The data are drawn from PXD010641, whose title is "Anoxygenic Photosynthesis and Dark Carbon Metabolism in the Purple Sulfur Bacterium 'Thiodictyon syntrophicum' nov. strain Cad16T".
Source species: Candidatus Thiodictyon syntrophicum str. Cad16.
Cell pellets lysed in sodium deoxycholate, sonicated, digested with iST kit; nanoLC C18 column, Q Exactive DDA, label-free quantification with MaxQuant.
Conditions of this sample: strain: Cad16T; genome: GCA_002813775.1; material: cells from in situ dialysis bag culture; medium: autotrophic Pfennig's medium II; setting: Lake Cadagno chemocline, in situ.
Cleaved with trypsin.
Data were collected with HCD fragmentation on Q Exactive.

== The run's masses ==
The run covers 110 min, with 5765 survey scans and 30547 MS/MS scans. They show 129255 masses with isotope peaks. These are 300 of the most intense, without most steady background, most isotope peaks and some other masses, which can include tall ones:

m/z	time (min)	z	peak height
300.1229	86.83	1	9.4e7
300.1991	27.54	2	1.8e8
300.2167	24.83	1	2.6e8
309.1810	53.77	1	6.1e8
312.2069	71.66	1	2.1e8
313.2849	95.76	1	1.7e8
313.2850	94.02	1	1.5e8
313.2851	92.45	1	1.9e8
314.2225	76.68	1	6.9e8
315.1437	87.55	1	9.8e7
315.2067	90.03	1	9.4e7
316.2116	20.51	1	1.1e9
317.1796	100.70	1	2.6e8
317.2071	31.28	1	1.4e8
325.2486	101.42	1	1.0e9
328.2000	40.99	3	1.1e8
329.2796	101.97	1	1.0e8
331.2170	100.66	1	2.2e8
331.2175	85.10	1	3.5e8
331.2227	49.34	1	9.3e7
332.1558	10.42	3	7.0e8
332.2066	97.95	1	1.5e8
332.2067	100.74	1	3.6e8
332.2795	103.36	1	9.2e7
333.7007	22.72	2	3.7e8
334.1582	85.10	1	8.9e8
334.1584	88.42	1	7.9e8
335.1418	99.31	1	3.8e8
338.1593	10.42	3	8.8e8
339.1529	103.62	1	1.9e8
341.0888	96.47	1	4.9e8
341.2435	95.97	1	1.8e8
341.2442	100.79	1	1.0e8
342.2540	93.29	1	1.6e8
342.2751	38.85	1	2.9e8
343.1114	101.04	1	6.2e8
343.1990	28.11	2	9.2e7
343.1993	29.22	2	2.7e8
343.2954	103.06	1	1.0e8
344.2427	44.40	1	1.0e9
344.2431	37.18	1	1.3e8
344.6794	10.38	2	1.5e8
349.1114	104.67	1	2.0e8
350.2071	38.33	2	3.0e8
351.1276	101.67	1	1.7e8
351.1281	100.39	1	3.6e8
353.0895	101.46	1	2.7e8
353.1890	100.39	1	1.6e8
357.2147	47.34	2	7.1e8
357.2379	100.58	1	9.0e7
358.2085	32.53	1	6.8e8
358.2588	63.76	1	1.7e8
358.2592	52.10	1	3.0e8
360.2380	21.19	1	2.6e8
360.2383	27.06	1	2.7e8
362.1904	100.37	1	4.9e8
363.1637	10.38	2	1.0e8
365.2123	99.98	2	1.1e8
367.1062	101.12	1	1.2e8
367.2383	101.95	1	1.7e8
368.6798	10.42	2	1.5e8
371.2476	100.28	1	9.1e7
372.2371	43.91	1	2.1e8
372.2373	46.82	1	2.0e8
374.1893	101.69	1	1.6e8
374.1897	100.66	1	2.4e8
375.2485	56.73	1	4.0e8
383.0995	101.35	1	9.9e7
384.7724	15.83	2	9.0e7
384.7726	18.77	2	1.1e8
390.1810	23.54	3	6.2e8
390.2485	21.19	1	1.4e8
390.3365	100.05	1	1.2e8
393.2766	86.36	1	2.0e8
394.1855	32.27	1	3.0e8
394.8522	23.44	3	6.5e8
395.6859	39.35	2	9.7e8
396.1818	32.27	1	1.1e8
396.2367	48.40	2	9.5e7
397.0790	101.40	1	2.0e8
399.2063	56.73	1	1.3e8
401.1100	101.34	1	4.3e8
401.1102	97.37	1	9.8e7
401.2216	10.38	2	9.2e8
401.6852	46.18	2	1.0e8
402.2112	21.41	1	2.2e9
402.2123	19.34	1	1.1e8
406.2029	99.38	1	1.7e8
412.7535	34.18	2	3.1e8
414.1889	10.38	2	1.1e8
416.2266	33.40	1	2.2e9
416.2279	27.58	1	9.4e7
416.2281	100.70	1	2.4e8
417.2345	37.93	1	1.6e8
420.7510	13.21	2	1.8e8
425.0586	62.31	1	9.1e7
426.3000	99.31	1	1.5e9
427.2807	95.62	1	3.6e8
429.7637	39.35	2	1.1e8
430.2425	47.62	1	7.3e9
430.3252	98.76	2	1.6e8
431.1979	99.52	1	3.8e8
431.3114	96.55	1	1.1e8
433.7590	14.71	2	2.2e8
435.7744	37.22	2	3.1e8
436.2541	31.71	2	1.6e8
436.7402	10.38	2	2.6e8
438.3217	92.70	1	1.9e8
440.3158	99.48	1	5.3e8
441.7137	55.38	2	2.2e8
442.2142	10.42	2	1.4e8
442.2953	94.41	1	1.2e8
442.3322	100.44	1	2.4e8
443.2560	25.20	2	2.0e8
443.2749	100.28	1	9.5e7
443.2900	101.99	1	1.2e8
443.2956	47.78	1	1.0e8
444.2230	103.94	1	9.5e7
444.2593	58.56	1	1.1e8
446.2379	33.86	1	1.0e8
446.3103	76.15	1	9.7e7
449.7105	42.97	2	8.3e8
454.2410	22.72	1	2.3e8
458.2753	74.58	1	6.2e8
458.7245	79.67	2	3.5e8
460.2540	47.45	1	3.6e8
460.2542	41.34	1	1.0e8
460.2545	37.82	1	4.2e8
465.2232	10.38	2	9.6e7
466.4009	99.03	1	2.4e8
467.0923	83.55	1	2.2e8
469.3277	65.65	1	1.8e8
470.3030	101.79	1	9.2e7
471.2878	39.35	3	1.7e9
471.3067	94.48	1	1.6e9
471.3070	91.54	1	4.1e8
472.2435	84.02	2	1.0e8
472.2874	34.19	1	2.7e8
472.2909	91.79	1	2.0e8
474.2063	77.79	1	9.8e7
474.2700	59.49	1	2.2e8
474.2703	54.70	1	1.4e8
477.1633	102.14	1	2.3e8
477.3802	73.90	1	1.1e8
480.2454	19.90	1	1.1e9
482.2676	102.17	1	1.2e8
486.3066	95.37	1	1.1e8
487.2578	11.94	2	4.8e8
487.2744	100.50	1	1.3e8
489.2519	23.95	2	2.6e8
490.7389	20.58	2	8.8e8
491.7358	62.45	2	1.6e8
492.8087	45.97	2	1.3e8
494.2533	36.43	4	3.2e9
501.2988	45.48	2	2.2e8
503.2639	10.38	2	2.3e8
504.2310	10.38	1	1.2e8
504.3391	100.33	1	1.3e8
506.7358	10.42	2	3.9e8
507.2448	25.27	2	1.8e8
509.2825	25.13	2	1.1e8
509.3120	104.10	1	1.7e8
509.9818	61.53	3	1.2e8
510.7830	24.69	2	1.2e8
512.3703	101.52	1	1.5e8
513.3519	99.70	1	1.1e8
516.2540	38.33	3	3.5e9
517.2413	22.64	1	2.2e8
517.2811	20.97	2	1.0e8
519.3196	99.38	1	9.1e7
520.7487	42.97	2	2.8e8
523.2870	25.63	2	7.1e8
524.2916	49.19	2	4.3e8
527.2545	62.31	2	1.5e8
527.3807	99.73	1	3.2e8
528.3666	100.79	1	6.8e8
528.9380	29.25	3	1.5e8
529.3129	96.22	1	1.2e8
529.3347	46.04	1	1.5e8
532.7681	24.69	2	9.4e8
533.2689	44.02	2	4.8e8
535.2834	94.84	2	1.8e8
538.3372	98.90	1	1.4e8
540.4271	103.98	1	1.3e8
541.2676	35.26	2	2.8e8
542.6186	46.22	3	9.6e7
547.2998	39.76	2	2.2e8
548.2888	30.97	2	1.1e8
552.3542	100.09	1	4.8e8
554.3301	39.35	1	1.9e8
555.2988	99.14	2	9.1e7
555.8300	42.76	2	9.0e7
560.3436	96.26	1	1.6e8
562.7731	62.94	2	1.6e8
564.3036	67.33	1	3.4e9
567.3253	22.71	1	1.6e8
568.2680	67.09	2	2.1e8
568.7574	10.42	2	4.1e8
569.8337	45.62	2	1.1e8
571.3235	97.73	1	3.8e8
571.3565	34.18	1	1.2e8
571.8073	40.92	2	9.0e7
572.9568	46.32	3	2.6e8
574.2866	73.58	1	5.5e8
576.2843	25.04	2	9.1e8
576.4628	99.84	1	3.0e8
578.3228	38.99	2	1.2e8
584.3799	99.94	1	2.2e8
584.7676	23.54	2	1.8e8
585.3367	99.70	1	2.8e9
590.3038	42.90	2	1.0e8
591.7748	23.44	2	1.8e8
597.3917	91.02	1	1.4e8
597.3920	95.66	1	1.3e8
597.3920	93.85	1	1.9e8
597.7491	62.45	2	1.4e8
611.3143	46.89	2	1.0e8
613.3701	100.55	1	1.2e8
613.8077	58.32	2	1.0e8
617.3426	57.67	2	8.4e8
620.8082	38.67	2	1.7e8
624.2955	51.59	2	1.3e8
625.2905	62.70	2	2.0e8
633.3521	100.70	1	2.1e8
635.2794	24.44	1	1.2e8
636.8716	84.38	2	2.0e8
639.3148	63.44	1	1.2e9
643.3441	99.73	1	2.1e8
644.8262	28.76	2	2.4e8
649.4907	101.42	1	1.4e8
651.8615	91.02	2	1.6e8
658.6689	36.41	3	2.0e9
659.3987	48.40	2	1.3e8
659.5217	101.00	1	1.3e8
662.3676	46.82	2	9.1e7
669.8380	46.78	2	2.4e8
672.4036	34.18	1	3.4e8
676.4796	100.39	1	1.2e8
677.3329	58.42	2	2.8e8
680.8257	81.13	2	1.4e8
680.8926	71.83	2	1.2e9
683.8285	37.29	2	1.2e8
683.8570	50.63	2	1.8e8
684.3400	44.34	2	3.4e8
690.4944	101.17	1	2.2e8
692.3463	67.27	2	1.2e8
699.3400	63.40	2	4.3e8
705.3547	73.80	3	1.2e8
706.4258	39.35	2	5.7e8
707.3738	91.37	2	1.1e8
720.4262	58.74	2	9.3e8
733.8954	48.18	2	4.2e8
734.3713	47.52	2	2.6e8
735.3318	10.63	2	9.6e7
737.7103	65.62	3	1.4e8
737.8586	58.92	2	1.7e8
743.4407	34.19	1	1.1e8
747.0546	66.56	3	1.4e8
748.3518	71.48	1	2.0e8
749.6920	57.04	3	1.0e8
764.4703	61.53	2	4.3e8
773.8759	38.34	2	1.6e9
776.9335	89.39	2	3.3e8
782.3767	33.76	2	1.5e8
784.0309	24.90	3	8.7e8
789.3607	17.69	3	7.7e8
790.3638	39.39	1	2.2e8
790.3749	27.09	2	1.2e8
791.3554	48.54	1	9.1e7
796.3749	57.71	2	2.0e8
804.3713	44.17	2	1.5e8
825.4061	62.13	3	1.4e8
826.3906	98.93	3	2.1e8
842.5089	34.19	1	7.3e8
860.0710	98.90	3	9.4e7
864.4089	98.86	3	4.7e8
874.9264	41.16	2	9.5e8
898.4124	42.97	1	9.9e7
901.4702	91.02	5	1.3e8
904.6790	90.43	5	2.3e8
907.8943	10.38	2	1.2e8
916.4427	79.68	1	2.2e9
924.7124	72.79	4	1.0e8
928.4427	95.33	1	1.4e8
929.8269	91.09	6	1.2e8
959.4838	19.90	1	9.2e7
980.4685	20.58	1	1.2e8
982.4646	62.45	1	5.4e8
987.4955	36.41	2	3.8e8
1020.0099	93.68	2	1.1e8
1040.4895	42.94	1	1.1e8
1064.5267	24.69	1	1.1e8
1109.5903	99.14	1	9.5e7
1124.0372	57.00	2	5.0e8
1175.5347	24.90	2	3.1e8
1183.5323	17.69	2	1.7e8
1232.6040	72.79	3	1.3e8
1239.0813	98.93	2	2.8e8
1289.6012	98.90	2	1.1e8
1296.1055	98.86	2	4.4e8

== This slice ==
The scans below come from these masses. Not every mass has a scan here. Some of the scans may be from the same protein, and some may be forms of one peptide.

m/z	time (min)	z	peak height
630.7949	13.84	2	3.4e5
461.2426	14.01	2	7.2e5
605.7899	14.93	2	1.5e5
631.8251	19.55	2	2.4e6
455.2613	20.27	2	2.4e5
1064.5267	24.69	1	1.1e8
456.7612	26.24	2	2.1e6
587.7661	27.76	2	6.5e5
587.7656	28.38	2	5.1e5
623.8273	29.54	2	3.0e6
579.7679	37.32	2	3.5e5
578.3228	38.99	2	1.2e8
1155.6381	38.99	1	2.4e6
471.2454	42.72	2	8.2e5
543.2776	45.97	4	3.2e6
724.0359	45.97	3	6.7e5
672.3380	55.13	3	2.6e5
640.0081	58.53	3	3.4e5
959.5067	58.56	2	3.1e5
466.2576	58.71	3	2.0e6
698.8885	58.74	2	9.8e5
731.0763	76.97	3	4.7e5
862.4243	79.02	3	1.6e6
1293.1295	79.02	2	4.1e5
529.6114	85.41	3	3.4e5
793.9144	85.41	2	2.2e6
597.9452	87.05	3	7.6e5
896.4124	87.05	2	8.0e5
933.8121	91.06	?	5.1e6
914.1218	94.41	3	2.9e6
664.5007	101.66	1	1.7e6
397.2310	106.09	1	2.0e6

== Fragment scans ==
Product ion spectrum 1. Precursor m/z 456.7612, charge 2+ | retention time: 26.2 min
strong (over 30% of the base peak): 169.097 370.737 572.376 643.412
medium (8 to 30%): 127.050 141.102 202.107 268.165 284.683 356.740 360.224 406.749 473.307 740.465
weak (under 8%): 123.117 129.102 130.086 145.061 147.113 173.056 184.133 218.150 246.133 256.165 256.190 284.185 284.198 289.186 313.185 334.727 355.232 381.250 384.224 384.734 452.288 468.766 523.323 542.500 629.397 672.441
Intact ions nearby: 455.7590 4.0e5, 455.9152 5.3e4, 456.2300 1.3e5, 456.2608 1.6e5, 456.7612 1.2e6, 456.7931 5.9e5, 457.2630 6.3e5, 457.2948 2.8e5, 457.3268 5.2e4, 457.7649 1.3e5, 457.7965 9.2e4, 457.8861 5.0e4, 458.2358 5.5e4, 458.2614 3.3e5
Peaks accounted for: 147.113 [y1 +K], 218.150 [y2 +A], 289.186 [y3 +A], 360.224 [y4 +A], 473.307 [y5 +I], 572.376 [y6 +V], 643.412 [y7 +A], 740.465 [y8 +P], 370.737 [y8^2+], 173.056 [b2 +GD], 129.102 [y1-H2O], 130.086 [y1-NH3], 145.061 [a2], 141.102 [PA-CO internal], 169.097 [PA internal], 256.165 [IAA internal], 268.165 [PAV internal], 284.198 [AVI internal], 355.232 [AVIA internal], 381.250 [PAVI internal], 452.288 [PAVIA internal], 523.323 [PAVIAA internal]
Suggested sequence: GDPAVIAAAK
Confidence in the match: 99%
Other contenders: n/a
Source protein: Serine hydroxymethyltransferase (glyA, A0A2K8UBH2, Candidatus Thiodictyon)

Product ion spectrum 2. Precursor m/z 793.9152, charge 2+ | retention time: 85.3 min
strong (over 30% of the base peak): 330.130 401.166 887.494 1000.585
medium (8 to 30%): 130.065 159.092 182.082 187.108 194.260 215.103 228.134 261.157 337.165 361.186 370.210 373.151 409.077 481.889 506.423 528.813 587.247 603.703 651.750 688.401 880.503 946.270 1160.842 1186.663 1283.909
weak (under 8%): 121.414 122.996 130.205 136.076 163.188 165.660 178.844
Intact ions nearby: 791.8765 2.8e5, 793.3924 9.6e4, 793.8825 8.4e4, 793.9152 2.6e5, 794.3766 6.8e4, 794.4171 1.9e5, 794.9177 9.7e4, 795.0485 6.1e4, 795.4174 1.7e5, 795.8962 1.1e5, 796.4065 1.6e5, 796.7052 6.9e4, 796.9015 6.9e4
Peaks accounted for: 261.157 [y2 +NK], 688.401 [y6], 887.494 [y9 +GAA], 1000.585 [y10 +L], 1186.663 [y11 +W], 215.103 [b2 +DV], 330.130 [b3 +D], 401.166 [b4 +A], 587.247 [b5 +W], 187.108 [a2], 228.134 [NI internal], 370.210 [AANI internal], 373.151 [DAW internal], 159.092 [W immonium]
Suggested sequence: DVDAWLGAANITVNK
Confidence in the match: 99%
Other contenders: n/a
Source protein: Serine hydroxymethyltransferase (glyA, A0A2K8UBH2, Candidatus Thiodictyon)

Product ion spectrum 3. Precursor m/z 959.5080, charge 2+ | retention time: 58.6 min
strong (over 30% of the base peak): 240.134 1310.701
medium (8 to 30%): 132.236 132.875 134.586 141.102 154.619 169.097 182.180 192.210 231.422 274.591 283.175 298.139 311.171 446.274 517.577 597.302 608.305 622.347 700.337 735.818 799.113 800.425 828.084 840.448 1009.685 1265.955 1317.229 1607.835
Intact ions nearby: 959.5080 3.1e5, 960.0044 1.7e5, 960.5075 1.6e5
Peaks accounted for: 446.274 [y4], 800.425 [y8], 1310.701 [y14], 1607.835 [y17 +PAE], 169.097 [b2 +AP], 240.134 [b3 +A], 311.171 [b4 +A], 608.305 [b7 +PAE], 141.102 [a2], 283.175 [a4], 298.139 [PAE internal]
Suggested sequence: APAAPAEPATGLAPAADSLAR
Confidence in the match: 90%
Other contenders: n/a
Source protein: Tetratricopeptide repeat protein (THSYN_08270, A0A2K8U7A7, Candidatus Thiodictyon)

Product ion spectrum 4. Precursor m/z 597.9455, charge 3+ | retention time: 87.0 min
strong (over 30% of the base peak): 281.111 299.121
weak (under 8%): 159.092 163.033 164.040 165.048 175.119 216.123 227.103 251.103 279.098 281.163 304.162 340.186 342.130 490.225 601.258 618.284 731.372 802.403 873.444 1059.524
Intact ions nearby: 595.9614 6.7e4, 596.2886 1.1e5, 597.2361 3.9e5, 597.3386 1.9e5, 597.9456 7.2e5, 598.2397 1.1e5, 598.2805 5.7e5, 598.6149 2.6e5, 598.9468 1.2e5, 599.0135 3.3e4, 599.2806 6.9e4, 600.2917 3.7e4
Peaks accounted for: 175.119 [y1 +R], 304.162 [y2 +E], 490.225 [y4 +GE], 618.284 [y5 +Q], 731.372 [y6 +I], 802.403 [y7 +A], 873.444 [y8 +A], 1059.524 [y9 +W], 279.098 [b2 +DY], 601.258 [y5-NH3], 251.103 [a2], 159.092 [W immonium]
Suggested sequence: DYDPELWAAIQGEER
Confidence in the match: 90%
Other contenders: n/a
Source protein: Serine hydroxymethyltransferase (glyA, A0A2K8UBH2, Candidatus Thiodictyon)

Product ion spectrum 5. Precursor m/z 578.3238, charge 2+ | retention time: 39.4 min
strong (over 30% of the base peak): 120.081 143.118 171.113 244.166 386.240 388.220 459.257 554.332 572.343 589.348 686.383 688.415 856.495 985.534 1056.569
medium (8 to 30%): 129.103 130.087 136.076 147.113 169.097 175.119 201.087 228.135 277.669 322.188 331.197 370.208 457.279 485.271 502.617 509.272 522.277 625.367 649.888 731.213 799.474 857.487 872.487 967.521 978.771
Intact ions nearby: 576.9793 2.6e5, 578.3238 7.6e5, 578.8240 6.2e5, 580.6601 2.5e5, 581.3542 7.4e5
Peaks accounted for: 147.113 [y1 +K], 244.166 [y2 +P], 331.197 [y3 +S], 388.220 [y4 +G], 459.257 [y5 +A], 572.343 [y6 +L], 686.383 [y7 +N], 799.474 [y8 +L], 856.495 [y9 +G], 985.534 [y10 +E], 1056.569 [y11 +A], 171.113 [b2 +VA], 129.103 [y1-H2O], 130.087 [y1-NH3], 370.208 [y4-H2O], 554.332 [y6-H2O], 277.669 [y6-H2O^2+], 967.521 [y10-H2O], 143.118 [a2], 201.087 [AE internal], 228.135 [LN internal]
Suggested sequence: VAEGLNLAGSPK
Confidence in the match: 99%
Other contenders: n/a
Source protein: Pilus assembly protein (THSYN_26595, A0A2K8UF33, Candidatus Thiodictyon)

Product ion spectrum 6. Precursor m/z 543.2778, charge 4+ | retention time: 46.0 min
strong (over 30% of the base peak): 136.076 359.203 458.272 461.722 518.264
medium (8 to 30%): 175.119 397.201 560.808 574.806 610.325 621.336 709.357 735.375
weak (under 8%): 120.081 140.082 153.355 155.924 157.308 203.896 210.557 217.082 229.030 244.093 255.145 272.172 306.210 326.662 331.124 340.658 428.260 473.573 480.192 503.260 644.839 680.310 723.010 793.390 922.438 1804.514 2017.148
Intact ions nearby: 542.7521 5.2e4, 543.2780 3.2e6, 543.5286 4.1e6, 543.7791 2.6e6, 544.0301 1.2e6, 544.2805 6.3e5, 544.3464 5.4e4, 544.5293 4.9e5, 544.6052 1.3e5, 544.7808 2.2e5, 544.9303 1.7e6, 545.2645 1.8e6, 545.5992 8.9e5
Peaks accounted for: 175.119 [y1 +R], 272.172 [y2 +P], 359.203 [y3 +S], 458.272 [y4 +V], 621.336 [y5 +Y], 735.375 [y6 +N], 680.310 [b5], 340.658 [b5^2+], 793.390 [b6 +I], 397.201 [b6^2+], 922.438 [b7 +E], 461.722 [b7^2+], 518.264 [b8^2+ +L], 574.806 [b9^2+ +I], 610.325 [b10^2+ +A], 255.145 [y2-NH3], 644.839 [b11-H2O^2+], 709.357 [b12-H2O^2+], 217.082 [SE internal], 244.093 [EN internal], 331.124 [SEN internal], 136.076 [Y immonium]
Suggested sequence: RQEEHIELIASENYVSPR
Confidence in the match: 99%
Other contenders: n/a
Source protein: Serine hydroxymethyltransferase (glyA, A0A2K8UBH2, Candidatus Thiodictyon)

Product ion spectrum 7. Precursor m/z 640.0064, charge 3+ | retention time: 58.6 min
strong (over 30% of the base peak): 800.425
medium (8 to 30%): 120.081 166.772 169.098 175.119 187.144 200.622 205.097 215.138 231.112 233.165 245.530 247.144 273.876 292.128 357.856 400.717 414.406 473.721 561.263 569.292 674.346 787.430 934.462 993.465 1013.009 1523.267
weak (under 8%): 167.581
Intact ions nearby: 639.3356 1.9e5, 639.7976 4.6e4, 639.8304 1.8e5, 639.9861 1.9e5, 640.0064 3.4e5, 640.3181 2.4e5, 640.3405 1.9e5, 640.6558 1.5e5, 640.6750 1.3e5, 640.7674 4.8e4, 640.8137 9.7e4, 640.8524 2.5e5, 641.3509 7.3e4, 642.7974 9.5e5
Peaks accounted for: 175.119 [y1 +R], 800.425 [y8], 400.717 [y8^2+], 169.098 [b2 +AP], 934.462 [b11]
Suggested sequence: APAAPAEPATGLAPAADSLAR
Confidence in the match: 60%
Other contenders: n/a
Source protein: Tetratricopeptide repeat protein (THSYN_08270, A0A2K8U7A7, Candidatus Thiodictyon), if the peptide is right

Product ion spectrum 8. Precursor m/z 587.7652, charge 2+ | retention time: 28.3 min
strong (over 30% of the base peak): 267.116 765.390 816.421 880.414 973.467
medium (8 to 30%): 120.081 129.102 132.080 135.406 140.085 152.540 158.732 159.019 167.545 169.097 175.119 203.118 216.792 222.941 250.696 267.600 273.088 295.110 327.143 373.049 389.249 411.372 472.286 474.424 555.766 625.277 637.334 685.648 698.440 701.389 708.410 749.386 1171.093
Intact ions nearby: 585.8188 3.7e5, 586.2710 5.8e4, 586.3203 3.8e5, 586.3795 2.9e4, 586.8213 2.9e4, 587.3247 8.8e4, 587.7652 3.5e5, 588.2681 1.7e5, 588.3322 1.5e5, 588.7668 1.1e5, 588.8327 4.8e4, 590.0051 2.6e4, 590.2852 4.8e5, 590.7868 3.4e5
Peaks accounted for: 175.119 [y1 +R], 389.249 [y3 +TI], 637.334 [y5 +TM[Oxidation]], 765.390 [y6 +Q], 880.414 [y7 +D], 295.110 [b2 +M[Oxidation]F], 472.286 [y4-CH4SO], 701.389 [y6-CH4SO], 816.421 [y7-CH4SO], 267.116 [a2], 555.766 [prec-CH4SO^2+], 120.081 [F immonium]
Suggested sequence: M[Oxidation]FDQTM[Oxidation]TIR
Confidence in the match: 99%
Other contenders: n/a
Source protein: Serine hydroxymethyltransferase (glyA, A0A2K8UBH2, Candidatus Thiodictyon)

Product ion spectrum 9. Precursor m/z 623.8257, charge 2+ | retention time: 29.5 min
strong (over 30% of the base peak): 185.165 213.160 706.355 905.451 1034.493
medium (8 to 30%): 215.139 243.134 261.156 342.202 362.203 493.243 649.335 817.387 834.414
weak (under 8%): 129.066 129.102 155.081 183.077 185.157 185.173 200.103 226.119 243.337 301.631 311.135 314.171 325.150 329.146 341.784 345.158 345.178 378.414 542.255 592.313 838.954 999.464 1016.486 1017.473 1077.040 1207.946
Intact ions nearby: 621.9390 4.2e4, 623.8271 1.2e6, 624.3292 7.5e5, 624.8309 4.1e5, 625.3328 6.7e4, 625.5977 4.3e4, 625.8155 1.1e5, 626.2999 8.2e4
Peaks accounted for: 261.156 [y2 +NK], 362.203 [y3 +T], 493.243 [y4 +M], 592.313 [y5 +V], 649.335 [y6 +G], 706.355 [y7 +G], 834.414 [y8 +Q], 905.451 [y9 +A], 1034.493 [y10 +E], 213.160 [b2 +VL], 342.202 [b3 +E], 129.102 [y1-H2O], 345.178 [y3-NH3], 817.387 [y8-NH3], 1016.486 [y10-H2O], 1017.473 [y10-NH3], 185.165 [a2], 200.103 [AQ internal], 215.139 [LE-CO internal], 243.134 [LE internal], 311.135 [EAQ-H2O internal], 314.171 [LEA internal], 329.146 [EAQ internal], 345.158 [GGVM internal]
Suggested sequence: VLEAQGGVMTNK
Confidence in the match: 99%
Other contenders: n/a
Source protein: Serine hydroxymethyltransferase (glyA, A0A2K8UBH2, Candidatus Thiodictyon)

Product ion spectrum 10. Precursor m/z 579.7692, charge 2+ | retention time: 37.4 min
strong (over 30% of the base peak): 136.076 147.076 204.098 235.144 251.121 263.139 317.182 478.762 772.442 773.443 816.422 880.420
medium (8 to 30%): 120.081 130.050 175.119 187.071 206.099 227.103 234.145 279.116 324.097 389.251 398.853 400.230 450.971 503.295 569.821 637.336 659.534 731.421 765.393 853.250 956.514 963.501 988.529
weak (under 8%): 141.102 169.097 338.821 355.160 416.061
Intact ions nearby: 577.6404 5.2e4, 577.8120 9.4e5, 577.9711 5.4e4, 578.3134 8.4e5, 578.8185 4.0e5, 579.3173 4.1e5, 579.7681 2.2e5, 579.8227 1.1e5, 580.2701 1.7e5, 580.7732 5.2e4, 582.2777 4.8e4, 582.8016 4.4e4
Compared with scan 8, the neutral mass is about 15.99 Da lighter. Shared peaks include scan 8's y1, y3, y5, y6 and y7. Shifted by that mass: scan 8's b2 to 279.116.
Peaks accounted for: 175.119 [y1 +R], 389.251 [y3 +TI], 637.336 [y5 +TM[Oxidation]], 765.393 [y6 +Q], 880.420 [y7 +D], 279.116 [b2 +MF], 816.422 [y7-CH4SO], 251.121 [a2], 120.081 [F immonium]
Suggested sequence: MFDQTM[Oxidation]TIR
Confidence in the match: 99%
Other contenders: n/a
Source protein: Serine hydroxymethyltransferase (glyA, A0A2K8UBH2, Candidatus Thiodictyon)

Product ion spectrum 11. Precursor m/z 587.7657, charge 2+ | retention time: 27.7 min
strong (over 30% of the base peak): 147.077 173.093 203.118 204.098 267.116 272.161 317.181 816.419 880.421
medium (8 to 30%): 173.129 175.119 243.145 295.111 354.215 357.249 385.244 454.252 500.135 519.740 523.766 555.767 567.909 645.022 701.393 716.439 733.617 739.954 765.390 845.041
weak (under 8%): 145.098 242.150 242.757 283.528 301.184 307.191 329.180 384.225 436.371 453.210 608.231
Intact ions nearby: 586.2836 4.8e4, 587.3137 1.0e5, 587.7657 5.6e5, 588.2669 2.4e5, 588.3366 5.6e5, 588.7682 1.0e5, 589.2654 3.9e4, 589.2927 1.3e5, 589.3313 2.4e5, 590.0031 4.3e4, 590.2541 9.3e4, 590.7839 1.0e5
The same precursor as scan 8. The peaks in common include scan 8's b2, y1, y6 and y7.
Peaks accounted for: 175.119 [y1 +R], 765.390 [y6], 880.421 [y7 +D], 295.111 [b2 +M[Oxidation]F], 701.393 [y6-CH4SO], 816.419 [y7-CH4SO], 267.116 [a2], 555.767 [prec-CH4SO^2+]
Suggested sequence: M[Oxidation]FDQTM[Oxidation]TIR
Confidence in the match: 90%
Other contenders: n/a
Source protein: Serine hydroxymethyltransferase (glyA, A0A2K8UBH2, Candidatus Thiodictyon)

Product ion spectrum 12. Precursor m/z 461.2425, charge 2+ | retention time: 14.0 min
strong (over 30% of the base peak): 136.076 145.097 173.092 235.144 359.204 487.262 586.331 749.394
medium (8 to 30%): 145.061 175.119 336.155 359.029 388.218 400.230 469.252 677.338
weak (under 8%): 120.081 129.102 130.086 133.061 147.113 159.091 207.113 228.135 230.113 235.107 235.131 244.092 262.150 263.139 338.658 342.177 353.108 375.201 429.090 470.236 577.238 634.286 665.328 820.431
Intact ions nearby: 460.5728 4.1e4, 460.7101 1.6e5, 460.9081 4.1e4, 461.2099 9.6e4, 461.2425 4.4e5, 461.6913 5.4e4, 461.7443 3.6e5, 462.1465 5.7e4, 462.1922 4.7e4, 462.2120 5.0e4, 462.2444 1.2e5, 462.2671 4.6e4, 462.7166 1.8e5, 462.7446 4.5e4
Peaks accounted for: 175.119 [y1 +R], 262.150 [y2 +S], 359.204 [y3 +P], 487.262 [y4 +Q], 586.331 [y5 +V], 749.394 [y6 +Y], 375.201 [y6^2+], 820.431 [y7 +A], 173.092 [b2 +TA], 336.155 [b3 +Y], 342.177 [y3-NH3], 469.252 [y4-H2O], 470.236 [y4-NH3], 235.131 [y4-H2O^2+], 145.097 [a2], 207.113 [AY-CO internal], 228.135 [VQ internal], 235.107 [AY internal], 235.144 [YV-CO internal], 263.139 [YV internal], 136.076 [Y immonium]
Suggested sequence: TAYVQPSR
Confidence in the match: 99%
Other contenders: n/a
Source protein: Glycine--tRNA ligase alpha subunit (glyQ, A0A2K8U1Q9, Candidatus Thiodictyon)

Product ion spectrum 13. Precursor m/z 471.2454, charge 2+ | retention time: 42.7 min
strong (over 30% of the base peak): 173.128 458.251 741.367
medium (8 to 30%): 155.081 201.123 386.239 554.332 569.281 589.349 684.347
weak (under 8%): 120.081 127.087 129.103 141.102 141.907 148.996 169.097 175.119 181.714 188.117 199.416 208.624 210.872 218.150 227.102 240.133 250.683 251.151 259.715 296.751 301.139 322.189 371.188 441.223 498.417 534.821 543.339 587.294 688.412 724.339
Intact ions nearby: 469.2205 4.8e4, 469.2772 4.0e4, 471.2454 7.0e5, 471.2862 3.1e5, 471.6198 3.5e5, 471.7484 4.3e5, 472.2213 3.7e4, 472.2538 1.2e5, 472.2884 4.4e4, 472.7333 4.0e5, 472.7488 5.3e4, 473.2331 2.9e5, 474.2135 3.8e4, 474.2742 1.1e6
Peaks accounted for: 175.119 [y1 +R], 458.251 [y3 +PW], 587.294 [y4 +E], 684.347 [y5 +P], 741.367 [y6 +G], 371.188 [y6^2+], 201.123 [b2 +SI], 441.223 [y3-NH3], 569.281 [y4-H2O], 724.339 [y6-NH3], 240.133 [b3-H2O], 173.128 [a2], 127.087 [GP-CO internal], 155.081 [GP internal], 227.102 [PE internal]
Suggested sequence: SIGPEPWR
Confidence in the match: 99%
Other contenders: n/a
Source protein: Glycine--tRNA ligase alpha subunit (glyQ, A0A2K8U1Q9, Candidatus Thiodictyon)
Likely interfering peptide: LHAPVAVVAPAPAAK/3 at m/z 471.29, with 218.150 [y2], 251.151 [b2], 322.189 [b3], 386.239 [y4], 554.332 [y6], 589.349 [b6], 688.412 [b7]

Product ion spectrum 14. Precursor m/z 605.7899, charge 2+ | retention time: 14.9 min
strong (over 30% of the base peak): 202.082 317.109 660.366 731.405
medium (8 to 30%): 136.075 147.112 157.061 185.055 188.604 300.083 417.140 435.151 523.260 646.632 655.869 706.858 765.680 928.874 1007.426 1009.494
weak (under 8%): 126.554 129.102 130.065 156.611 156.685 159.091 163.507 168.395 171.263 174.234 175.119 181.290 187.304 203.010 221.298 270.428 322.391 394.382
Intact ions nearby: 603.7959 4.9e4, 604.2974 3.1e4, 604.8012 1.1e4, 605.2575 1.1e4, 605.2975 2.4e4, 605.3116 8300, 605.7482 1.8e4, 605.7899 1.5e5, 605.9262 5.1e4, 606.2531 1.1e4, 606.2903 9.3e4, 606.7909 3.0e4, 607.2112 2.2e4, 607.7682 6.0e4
Peaks accounted for: 147.112 [y1 +K], 660.366 [y7], 731.405 [y8 +A], 1009.494 [y10 +DY], 202.082 [b2 +SN], 317.109 [b3 +D], 129.102 [y1-H2O], 185.055 [b2-NH3], 300.083 [b3-NH3], 136.075 [Y immonium]
Suggested sequence: SNDYAGGQATVK
Confidence in the match: 90%
Other contenders: n/a
Source protein: Tetratricopeptide repeat protein (THSYN_08270, A0A2K8U7A7, Candidatus Thiodictyon)

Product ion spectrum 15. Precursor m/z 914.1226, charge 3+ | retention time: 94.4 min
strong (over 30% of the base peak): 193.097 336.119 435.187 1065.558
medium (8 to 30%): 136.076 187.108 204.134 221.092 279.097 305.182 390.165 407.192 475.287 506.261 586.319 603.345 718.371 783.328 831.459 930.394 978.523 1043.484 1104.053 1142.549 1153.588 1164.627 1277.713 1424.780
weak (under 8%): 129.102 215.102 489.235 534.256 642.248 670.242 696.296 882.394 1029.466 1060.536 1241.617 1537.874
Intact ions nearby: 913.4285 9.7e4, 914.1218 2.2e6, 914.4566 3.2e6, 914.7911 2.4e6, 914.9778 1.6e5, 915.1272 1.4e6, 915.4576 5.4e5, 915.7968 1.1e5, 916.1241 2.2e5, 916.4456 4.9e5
Peaks accounted for: 204.134 [y2 +GK], 305.182 [y3 +T], 475.287 [y5 +GL], 603.345 [y6 +Q], 718.371 [y7 +D], 831.459 [y8 +I], 978.523 [y9 +F], 1065.558 [y10 +S], 1164.627 [y11 +V], 1277.713 [y12 +L], 1424.780 [y13 +F], 1537.874 [y14 +L], 1060.536 [y20^2+], 1104.053 [y21^2+ +S], 1153.588 [y22^2+ +V], 221.092 [b2 +GY], 336.119 [b3 +D], 435.187 [b4 +V], 534.256 [b5 +V], 129.102 [y1-H2O], 187.108 [y2-NH3], 586.319 [y6-NH3], 193.097 [a2], 407.192 [a4], 506.261 [a5], 215.102 [DV internal], 279.097 [YD internal], 136.076 [Y immonium]
Suggested sequence: GYDVVSGGTDDHLFLVSFIDQGLTGK
Confidence in the match: 99%
Other contenders: n/a
Source protein: Serine hydroxymethyltransferase (glyA, A0A2K8UBH2, Candidatus Thiodictyon)

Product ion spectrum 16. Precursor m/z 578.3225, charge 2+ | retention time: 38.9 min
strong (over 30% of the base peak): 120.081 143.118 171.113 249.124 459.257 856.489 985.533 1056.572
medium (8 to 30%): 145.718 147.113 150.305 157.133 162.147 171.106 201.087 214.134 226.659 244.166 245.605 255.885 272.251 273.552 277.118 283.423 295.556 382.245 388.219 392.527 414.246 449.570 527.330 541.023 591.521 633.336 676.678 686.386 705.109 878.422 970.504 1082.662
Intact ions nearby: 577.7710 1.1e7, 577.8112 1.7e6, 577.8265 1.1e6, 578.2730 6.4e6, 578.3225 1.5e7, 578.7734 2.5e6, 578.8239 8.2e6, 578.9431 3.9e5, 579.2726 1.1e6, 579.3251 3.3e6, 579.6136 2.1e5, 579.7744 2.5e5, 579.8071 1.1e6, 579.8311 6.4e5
The same precursor as scan 5. The peaks in common include that scan's y1, y2, y4, y5, y7, y9, y10 and y11.
Peaks accounted for: 147.113 [y1 +K], 244.166 [y2 +P], 388.219 [y4 +GS], 459.257 [y5 +A], 686.386 [y7 +NL], 856.489 [y9 +GL], 985.533 [y10 +E], 1056.572 [y11 +A], 171.113 [b2 +VA], 143.118 [a2], 201.087 [AE internal]
Suggested sequence: VAEGLNLAGSPK
Confidence in the match: 99%
Other contenders: n/a
Source protein: Pilus assembly protein (THSYN_26595, A0A2K8UF33, Candidatus Thiodictyon)

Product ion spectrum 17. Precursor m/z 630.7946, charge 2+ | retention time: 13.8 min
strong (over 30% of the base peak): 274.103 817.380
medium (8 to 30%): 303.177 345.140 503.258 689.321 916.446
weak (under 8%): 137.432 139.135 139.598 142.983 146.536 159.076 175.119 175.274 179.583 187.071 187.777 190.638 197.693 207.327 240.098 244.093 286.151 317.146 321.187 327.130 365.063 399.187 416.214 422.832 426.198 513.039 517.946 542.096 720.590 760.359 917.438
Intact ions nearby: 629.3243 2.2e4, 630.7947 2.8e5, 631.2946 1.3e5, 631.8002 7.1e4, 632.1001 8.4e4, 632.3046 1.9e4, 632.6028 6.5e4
Peaks accounted for: 175.119 [y1 +R], 303.177 [y2 +Q], 503.258 [y4 +AE], 689.321 [y6 +GE], 760.359 [y7 +A], 817.380 [y8 +G], 916.446 [y9 +V], 159.076 [b2 +TG], 274.103 [b3 +D], 345.140 [b4 +A], 286.151 [y2-NH3], 327.130 [b4-H2O], 426.198 [b5-H2O], 317.146 [a4], 187.071 [DA internal], 244.093 [GDA internal]
Suggested sequence: TGDAVGAGEAEQR
Confidence in the match: 99%
Other contenders: n/a
Source protein: Tetratricopeptide repeat protein (THSYN_08270, A0A2K8U7A7, Candidatus Thiodictyon)

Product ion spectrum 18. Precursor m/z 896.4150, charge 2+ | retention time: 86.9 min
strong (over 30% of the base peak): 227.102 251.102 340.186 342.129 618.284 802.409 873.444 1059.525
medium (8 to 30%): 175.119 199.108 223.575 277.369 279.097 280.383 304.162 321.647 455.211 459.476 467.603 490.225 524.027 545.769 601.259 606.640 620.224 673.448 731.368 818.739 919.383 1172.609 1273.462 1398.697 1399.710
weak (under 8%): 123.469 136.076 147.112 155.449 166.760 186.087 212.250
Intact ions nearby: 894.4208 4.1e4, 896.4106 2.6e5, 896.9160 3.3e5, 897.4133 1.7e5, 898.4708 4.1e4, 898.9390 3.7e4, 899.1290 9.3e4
Same neutral mass as scan 4, at another charge and at about the same time. Recurring here: that scan's y1, y2, y4, y5, y6, y7, y8 and y9.
Peaks accounted for: 175.119 [y1 +R], 304.162 [y2 +E], 490.225 [y4 +GE], 618.284 [y5 +Q], 731.368 [y6 +I], 802.409 [y7 +A], 873.444 [y8 +A], 1059.525 [y9 +W], 1172.609 [y10 +L], 1398.697 [y12 +PE], 279.097 [b2 +DY], 620.224 [b5 +DPE], 919.383 [b7 +LW], 601.259 [y5-NH3], 251.102 [a2], 186.087 [QG internal], 199.108 [PE-CO internal], 227.102 [PE internal], 340.186 [PEL internal], 342.129 [DPE internal], 455.211 [DPEL internal], 136.076 [Y immonium], 1399.710 [y12 iso1]
Suggested sequence: DYDPELWAAIQGEER
Confidence in the match: 99%
Other contenders: n/a
Source protein: Serine hydroxymethyltransferase (glyA, A0A2K8UBH2, Candidatus Thiodictyon)

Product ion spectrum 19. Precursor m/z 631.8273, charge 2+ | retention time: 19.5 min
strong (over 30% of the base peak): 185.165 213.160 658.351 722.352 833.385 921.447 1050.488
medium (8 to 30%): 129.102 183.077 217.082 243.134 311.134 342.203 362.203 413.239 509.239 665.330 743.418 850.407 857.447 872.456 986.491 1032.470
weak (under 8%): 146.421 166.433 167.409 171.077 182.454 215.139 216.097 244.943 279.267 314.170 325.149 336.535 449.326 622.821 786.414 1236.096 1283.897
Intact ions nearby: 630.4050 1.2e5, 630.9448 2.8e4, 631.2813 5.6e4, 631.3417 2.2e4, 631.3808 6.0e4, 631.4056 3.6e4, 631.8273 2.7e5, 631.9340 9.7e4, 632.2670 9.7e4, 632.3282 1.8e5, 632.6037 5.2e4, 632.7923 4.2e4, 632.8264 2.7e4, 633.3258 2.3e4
Against scan 9, this peptide measures about 16.00 Da heavier. The peaks in common include scan 9's b2, b3 and y3. Moved by the same mass: scan 9's y4 to 509.239, y6 to 665.330, y7 to 722.352, y8 to 850.407, y9 to 921.447.
Peaks accounted for: 362.203 [y3 +TNK], 509.239 [y4 +M[Oxidation]], 665.330 [y6 +GV], 722.352 [y7 +G], 850.407 [y8 +Q], 921.447 [y9 +A], 1050.488 [y10 +E], 213.160 [b2 +VL], 342.203 [b3 +E], 413.239 [b4 +A], 129.102 [y1-H2O], 658.351 [y7-CH4SO], 786.414 [y8-CH4SO], 833.385 [y8-NH3], 857.447 [y9-CH4SO], 986.491 [y10-CH4SO], 1032.470 [y10-H2O], 185.165 [a2], 622.821 [prec-H2O^2+], 215.139 [LE-CO internal], 216.097 [TN internal], 243.134 [LE internal], 314.170 [LEA internal]
Suggested sequence: VLEAQGGVM[Oxidation]TNK
Confidence in the match: 99%
Other contenders: n/a
Source protein: Serine hydroxymethyltransferase (glyA, A0A2K8UBH2, Candidatus Thiodictyon)

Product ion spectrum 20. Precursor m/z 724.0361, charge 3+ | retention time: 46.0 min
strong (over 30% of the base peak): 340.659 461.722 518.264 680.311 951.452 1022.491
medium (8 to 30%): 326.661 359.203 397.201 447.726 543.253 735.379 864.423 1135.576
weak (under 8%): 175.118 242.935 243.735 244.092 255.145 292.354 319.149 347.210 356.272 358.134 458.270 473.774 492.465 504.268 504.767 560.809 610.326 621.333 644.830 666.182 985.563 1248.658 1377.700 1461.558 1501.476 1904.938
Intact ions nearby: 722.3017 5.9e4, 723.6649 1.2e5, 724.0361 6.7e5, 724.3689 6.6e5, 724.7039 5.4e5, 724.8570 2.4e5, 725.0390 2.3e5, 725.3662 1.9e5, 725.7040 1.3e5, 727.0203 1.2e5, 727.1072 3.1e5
The same neutral mass as scan 6, at another charge and at about the same time. Recurring here: that scan's b7^2+, b8^2+, b10^2+, y1, y3, y4, y5 and y6.
Peaks accounted for: 175.118 [y1 +R], 359.203 [y3 +SP], 458.270 [y4 +V], 621.333 [y5 +Y], 735.379 [y6 +N], 864.423 [y7 +E], 951.452 [y8 +S], 1022.491 [y9 +A], 1135.576 [y10 +I], 1248.658 [y11 +L], 1377.700 [y12 +E], 543.253 [b4], 680.311 [b5 +H], 340.659 [b5^2+], 397.201 [b6^2+ +I], 461.722 [b7^2+ +E], 518.264 [b8^2+ +L], 610.326 [b10^2+ +IA], 255.145 [y2-NH3], 644.830 [b11-H2O^2+], 244.092 [EN internal]
Suggested sequence: RQEEHIELIASENYVSPR
Confidence in the match: 99%
Other contenders: n/a
Source protein: Serine hydroxymethyltransferase (glyA, A0A2K8UBH2, Candidatus Thiodictyon)

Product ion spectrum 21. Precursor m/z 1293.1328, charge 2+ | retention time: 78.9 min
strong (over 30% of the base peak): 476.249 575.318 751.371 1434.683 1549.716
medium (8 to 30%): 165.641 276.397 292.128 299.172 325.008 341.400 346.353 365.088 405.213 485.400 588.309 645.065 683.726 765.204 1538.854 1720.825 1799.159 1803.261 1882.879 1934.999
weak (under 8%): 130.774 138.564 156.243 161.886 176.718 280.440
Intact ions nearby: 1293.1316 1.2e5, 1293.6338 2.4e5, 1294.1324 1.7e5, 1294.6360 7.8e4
Peaks accounted for: 588.309 [y5], 751.371 [y6 +Y], 1434.683 [y13], 1549.716 [y14 +D], 1882.879 [y17 +YGL], 405.213 [b3 +LYQ], 476.249 [b4 +A], 575.318 [b5 +V], 292.128 [YQ internal], 299.172 [QAV internal]
Suggested sequence: LYQAVQYGLDPATGEIDYGQVER
Confidence in the match: 90%
Other contenders: n/a
Source protein: Serine hydroxymethyltransferase (glyA, A0A2K8UBH2, Candidatus Thiodictyon)

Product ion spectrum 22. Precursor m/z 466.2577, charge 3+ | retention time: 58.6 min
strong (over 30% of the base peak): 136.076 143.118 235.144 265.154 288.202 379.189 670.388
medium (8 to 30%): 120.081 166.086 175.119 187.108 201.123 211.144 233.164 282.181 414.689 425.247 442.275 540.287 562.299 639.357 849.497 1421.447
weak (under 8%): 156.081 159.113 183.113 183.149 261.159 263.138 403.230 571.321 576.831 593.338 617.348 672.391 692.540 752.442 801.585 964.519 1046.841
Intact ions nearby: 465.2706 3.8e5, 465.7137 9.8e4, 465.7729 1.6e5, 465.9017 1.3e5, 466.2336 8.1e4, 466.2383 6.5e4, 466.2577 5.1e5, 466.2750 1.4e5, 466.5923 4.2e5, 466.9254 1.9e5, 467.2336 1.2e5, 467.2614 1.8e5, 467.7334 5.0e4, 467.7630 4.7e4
Peaks accounted for: 175.119 [y1 +R], 288.202 [y2 +I], 403.230 [y3 +D], 540.287 [y4 +H], 639.357 [y5 +V], 752.442 [y6 +L], 849.497 [y7 +P], 425.247 [y7^2+], 964.519 [y8 +D], 617.348 [y11^2+ +VGI], 263.138 [b2 +YV], 235.144 [a2], 183.149 [PL-CO internal], 211.144 [PL internal], 562.299 [PLVHD internal], 136.076 [Y immonium]
Suggested sequence: YVGIDPLVHDIR
Confidence in the match: 99%
Other contenders: n/a
Source protein: Glycine--tRNA ligase alpha subunit (glyQ, A0A2K8U1Q9, Candidatus Thiodictyon)

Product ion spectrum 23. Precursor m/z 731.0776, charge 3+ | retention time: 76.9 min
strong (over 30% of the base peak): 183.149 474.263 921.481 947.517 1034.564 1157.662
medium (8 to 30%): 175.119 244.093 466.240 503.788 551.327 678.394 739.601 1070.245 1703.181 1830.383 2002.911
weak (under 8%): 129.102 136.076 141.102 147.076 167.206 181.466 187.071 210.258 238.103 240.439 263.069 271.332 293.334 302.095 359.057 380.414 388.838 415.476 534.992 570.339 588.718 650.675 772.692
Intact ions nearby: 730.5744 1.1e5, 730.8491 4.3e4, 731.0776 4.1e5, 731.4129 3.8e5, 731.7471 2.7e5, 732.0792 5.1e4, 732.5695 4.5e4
Peaks accounted for: 947.517 [y8], 474.263 [y8^2+], 1157.662 [y10 +PL], 466.240 [b4], 678.394 [b6 +LV], 921.481 [b9 +ADG], 1034.564 [b10 +L], 129.102 [y1-H2O], 187.071 [AD internal], 244.093 [ADG internal], 136.076 [Y immonium]
Suggested sequence: ISHQLVADGLPLPAYEQVLK
Confidence in the match: 90%
Other contenders: n/a
Source protein: Glycine--tRNA ligase alpha subunit (glyQ, A0A2K8U1Q9, Candidatus Thiodictyon)

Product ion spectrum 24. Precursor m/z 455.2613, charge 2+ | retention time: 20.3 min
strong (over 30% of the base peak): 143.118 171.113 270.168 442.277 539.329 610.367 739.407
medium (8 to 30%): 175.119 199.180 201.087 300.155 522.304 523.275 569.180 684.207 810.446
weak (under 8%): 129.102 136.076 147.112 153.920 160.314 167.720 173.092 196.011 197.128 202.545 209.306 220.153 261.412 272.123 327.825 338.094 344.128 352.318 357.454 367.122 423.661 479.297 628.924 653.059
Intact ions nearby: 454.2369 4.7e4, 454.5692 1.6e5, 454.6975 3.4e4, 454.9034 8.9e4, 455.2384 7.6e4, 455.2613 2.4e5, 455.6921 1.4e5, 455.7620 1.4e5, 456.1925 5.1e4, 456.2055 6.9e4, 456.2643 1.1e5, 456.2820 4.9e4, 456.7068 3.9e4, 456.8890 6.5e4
Peaks accounted for: 175.119 [y1 +R], 442.277 [y4 +PVA], 539.329 [y5 +P], 270.168 [y5^2+], 610.367 [y6 +A], 739.407 [y7 +E], 810.446 [y8 +A], 171.113 [b2 +VA], 300.155 [b3 +E], 522.304 [y5-NH3], 143.118 [a2], 173.092 [AE-CO internal], 197.128 [PV internal], 201.087 [AE internal], 272.123 [AEA internal]
Suggested sequence: VAEAPPVAR
Confidence in the match: 99%
Other contenders: n/a
Source protein: Tetratricopeptide repeat protein (THSYN_08270, A0A2K8U7A7, Candidatus Thiodictyon)

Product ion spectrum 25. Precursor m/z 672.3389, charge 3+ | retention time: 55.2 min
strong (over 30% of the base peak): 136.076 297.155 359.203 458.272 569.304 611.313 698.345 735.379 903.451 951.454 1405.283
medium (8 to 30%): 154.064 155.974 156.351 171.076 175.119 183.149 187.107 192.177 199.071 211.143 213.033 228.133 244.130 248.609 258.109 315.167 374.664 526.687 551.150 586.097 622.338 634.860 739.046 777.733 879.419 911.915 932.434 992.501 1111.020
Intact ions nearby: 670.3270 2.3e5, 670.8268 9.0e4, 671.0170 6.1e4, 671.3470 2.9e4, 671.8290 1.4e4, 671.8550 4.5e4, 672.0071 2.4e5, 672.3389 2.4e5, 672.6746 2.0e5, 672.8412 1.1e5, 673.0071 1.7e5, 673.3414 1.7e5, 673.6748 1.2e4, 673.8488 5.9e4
Peaks accounted for: 175.119 [y1 +R], 359.203 [y3 +SP], 458.272 [y4 +V], 735.379 [y6 +NY], 951.454 [y8 +SE], 258.109 [b2 +QE], 879.419 [b7], 992.501 [b8 +I], 374.664 [b6-H2O^2+], 136.076 [Y immonium]
Suggested sequence: QEEHIELIASENYVSPR as its M+1 isotope
Confidence in the match: 99%
Other contenders: n/a
Source protein: Serine hydroxymethyltransferase (glyA, A0A2K8UBH2, Candidatus Thiodictyon)

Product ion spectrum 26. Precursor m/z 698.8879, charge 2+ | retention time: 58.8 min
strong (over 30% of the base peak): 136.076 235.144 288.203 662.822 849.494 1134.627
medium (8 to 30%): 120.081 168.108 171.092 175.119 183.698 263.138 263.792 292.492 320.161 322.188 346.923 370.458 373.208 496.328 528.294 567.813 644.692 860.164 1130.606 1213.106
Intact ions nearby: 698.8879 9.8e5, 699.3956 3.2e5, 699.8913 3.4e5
Same neutral mass as scan 22, at another charge and at about the same time. Shared peaks include that scan's b2, y1, y2 and y7.
Peaks accounted for: 175.119 [y1 +R], 288.203 [y2 +I], 849.494 [y7], 1134.627 [y10 +GID], 567.813 [y10^2+], 263.138 [b2 +YV], 320.161 [b3 +G], 235.144 [a2], 136.076 [Y immonium]
Suggested sequence: YVGIDPLVHDIR
Confidence in the match: 90%
Other contenders: n/a
Source protein: Glycine--tRNA ligase alpha subunit (glyQ, A0A2K8U1Q9, Candidatus Thiodictyon)

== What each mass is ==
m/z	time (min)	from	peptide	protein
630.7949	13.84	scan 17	TGDAVGAGEAEQR	Tetratricopeptide repeat protein (A0A2K8U7A7)
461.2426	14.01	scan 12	TAYVQPSR	glyQ
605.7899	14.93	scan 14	SNDYAGGQATVK	Tetratricopeptide repeat protein (A0A2K8U7A7)
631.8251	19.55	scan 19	VLEAQGGVM[Oxidation]TNK	glyA
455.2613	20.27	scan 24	VAEAPPVAR	Tetratricopeptide repeat protein (A0A2K8U7A7)
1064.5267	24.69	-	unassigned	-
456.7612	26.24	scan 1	GDPAVIAAAK	glyA
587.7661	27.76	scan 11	M[Oxidation]FDQTM[Oxidation]TIR	glyA
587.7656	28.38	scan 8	M[Oxidation]FDQTM[Oxidation]TIR	glyA
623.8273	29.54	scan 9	VLEAQGGVMTNK	glyA
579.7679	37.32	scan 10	MFDQTM[Oxidation]TIR	glyA
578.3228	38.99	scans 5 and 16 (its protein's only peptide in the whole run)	VAEGLNLAGSPK	Pilus assembly protein (A0A2K8UF33) (rests on one peptide)
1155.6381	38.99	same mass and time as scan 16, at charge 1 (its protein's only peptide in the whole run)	VAEGLNLAGSPK	Pilus assembly protein (A0A2K8UF33) (rests on one peptide)
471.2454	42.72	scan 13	SIGPEPWR	glyQ
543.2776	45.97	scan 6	RQEEHIELIASENYVSPR	glyA
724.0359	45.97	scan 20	RQEEHIELIASENYVSPR	glyA
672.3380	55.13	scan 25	QEEHIELIASENYVSPR as its M+1 isotope	glyA
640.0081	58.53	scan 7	APAAPAEPATGLAPAADSLAR (uncertain)	Tetratricopeptide repeat protein (A0A2K8U7A7), if the peptide is right
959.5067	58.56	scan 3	APAAPAEPATGLAPAADSLAR	Tetratricopeptide repeat protein (A0A2K8U7A7)
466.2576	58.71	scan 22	YVGIDPLVHDIR	glyQ
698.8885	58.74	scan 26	YVGIDPLVHDIR	glyQ
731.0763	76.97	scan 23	ISHQLVADGLPLPAYEQVLK	glyQ
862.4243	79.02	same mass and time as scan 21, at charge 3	LYQAVQYGLDPATGEIDYGQVER	glyA
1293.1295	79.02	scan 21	LYQAVQYGLDPATGEIDYGQVER	glyA
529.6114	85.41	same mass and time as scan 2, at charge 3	DVDAWLGAANITVNK	glyA
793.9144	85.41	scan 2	DVDAWLGAANITVNK	glyA
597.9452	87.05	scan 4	DYDPELWAAIQGEER	glyA
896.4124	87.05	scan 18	DYDPELWAAIQGEER	glyA
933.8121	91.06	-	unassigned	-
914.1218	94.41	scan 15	GYDVVSGGTDDHLFLVSFIDQGLTGK	glyA
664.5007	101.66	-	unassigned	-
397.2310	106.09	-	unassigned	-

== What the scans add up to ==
- Scans 1, 2, 4, 6, 8, 9, 10, 11, 15, 18, 19, 20, 21 and 25: 9 peptides of Serine hydroxymethyltransferase (glyA, A0A2K8UBH2, Candidatus Thiodictyon). These scans cover residues 1-54, 139-161, 306-346 and 394-403 of its 418 residues.
- Scans 3, 14, 17 and 24: 4 peptides of Tetratricopeptide repeat protein (THSYN_08270, A0A2K8U7A7, Candidatus Thiodictyon). These scans cover residues 247-276, 331-342 and 356-368 of its 372 residues. Scan 7 may belong here too.
- Scans 12, 13, 22, 23 and 26: 4 peptides of Glycine--tRNA ligase alpha subunit (glyQ, A0A2K8U1Q9, Candidatus Thiodictyon). These scans cover residues 50-65, 106-117 and 231-250 of its 301 residues.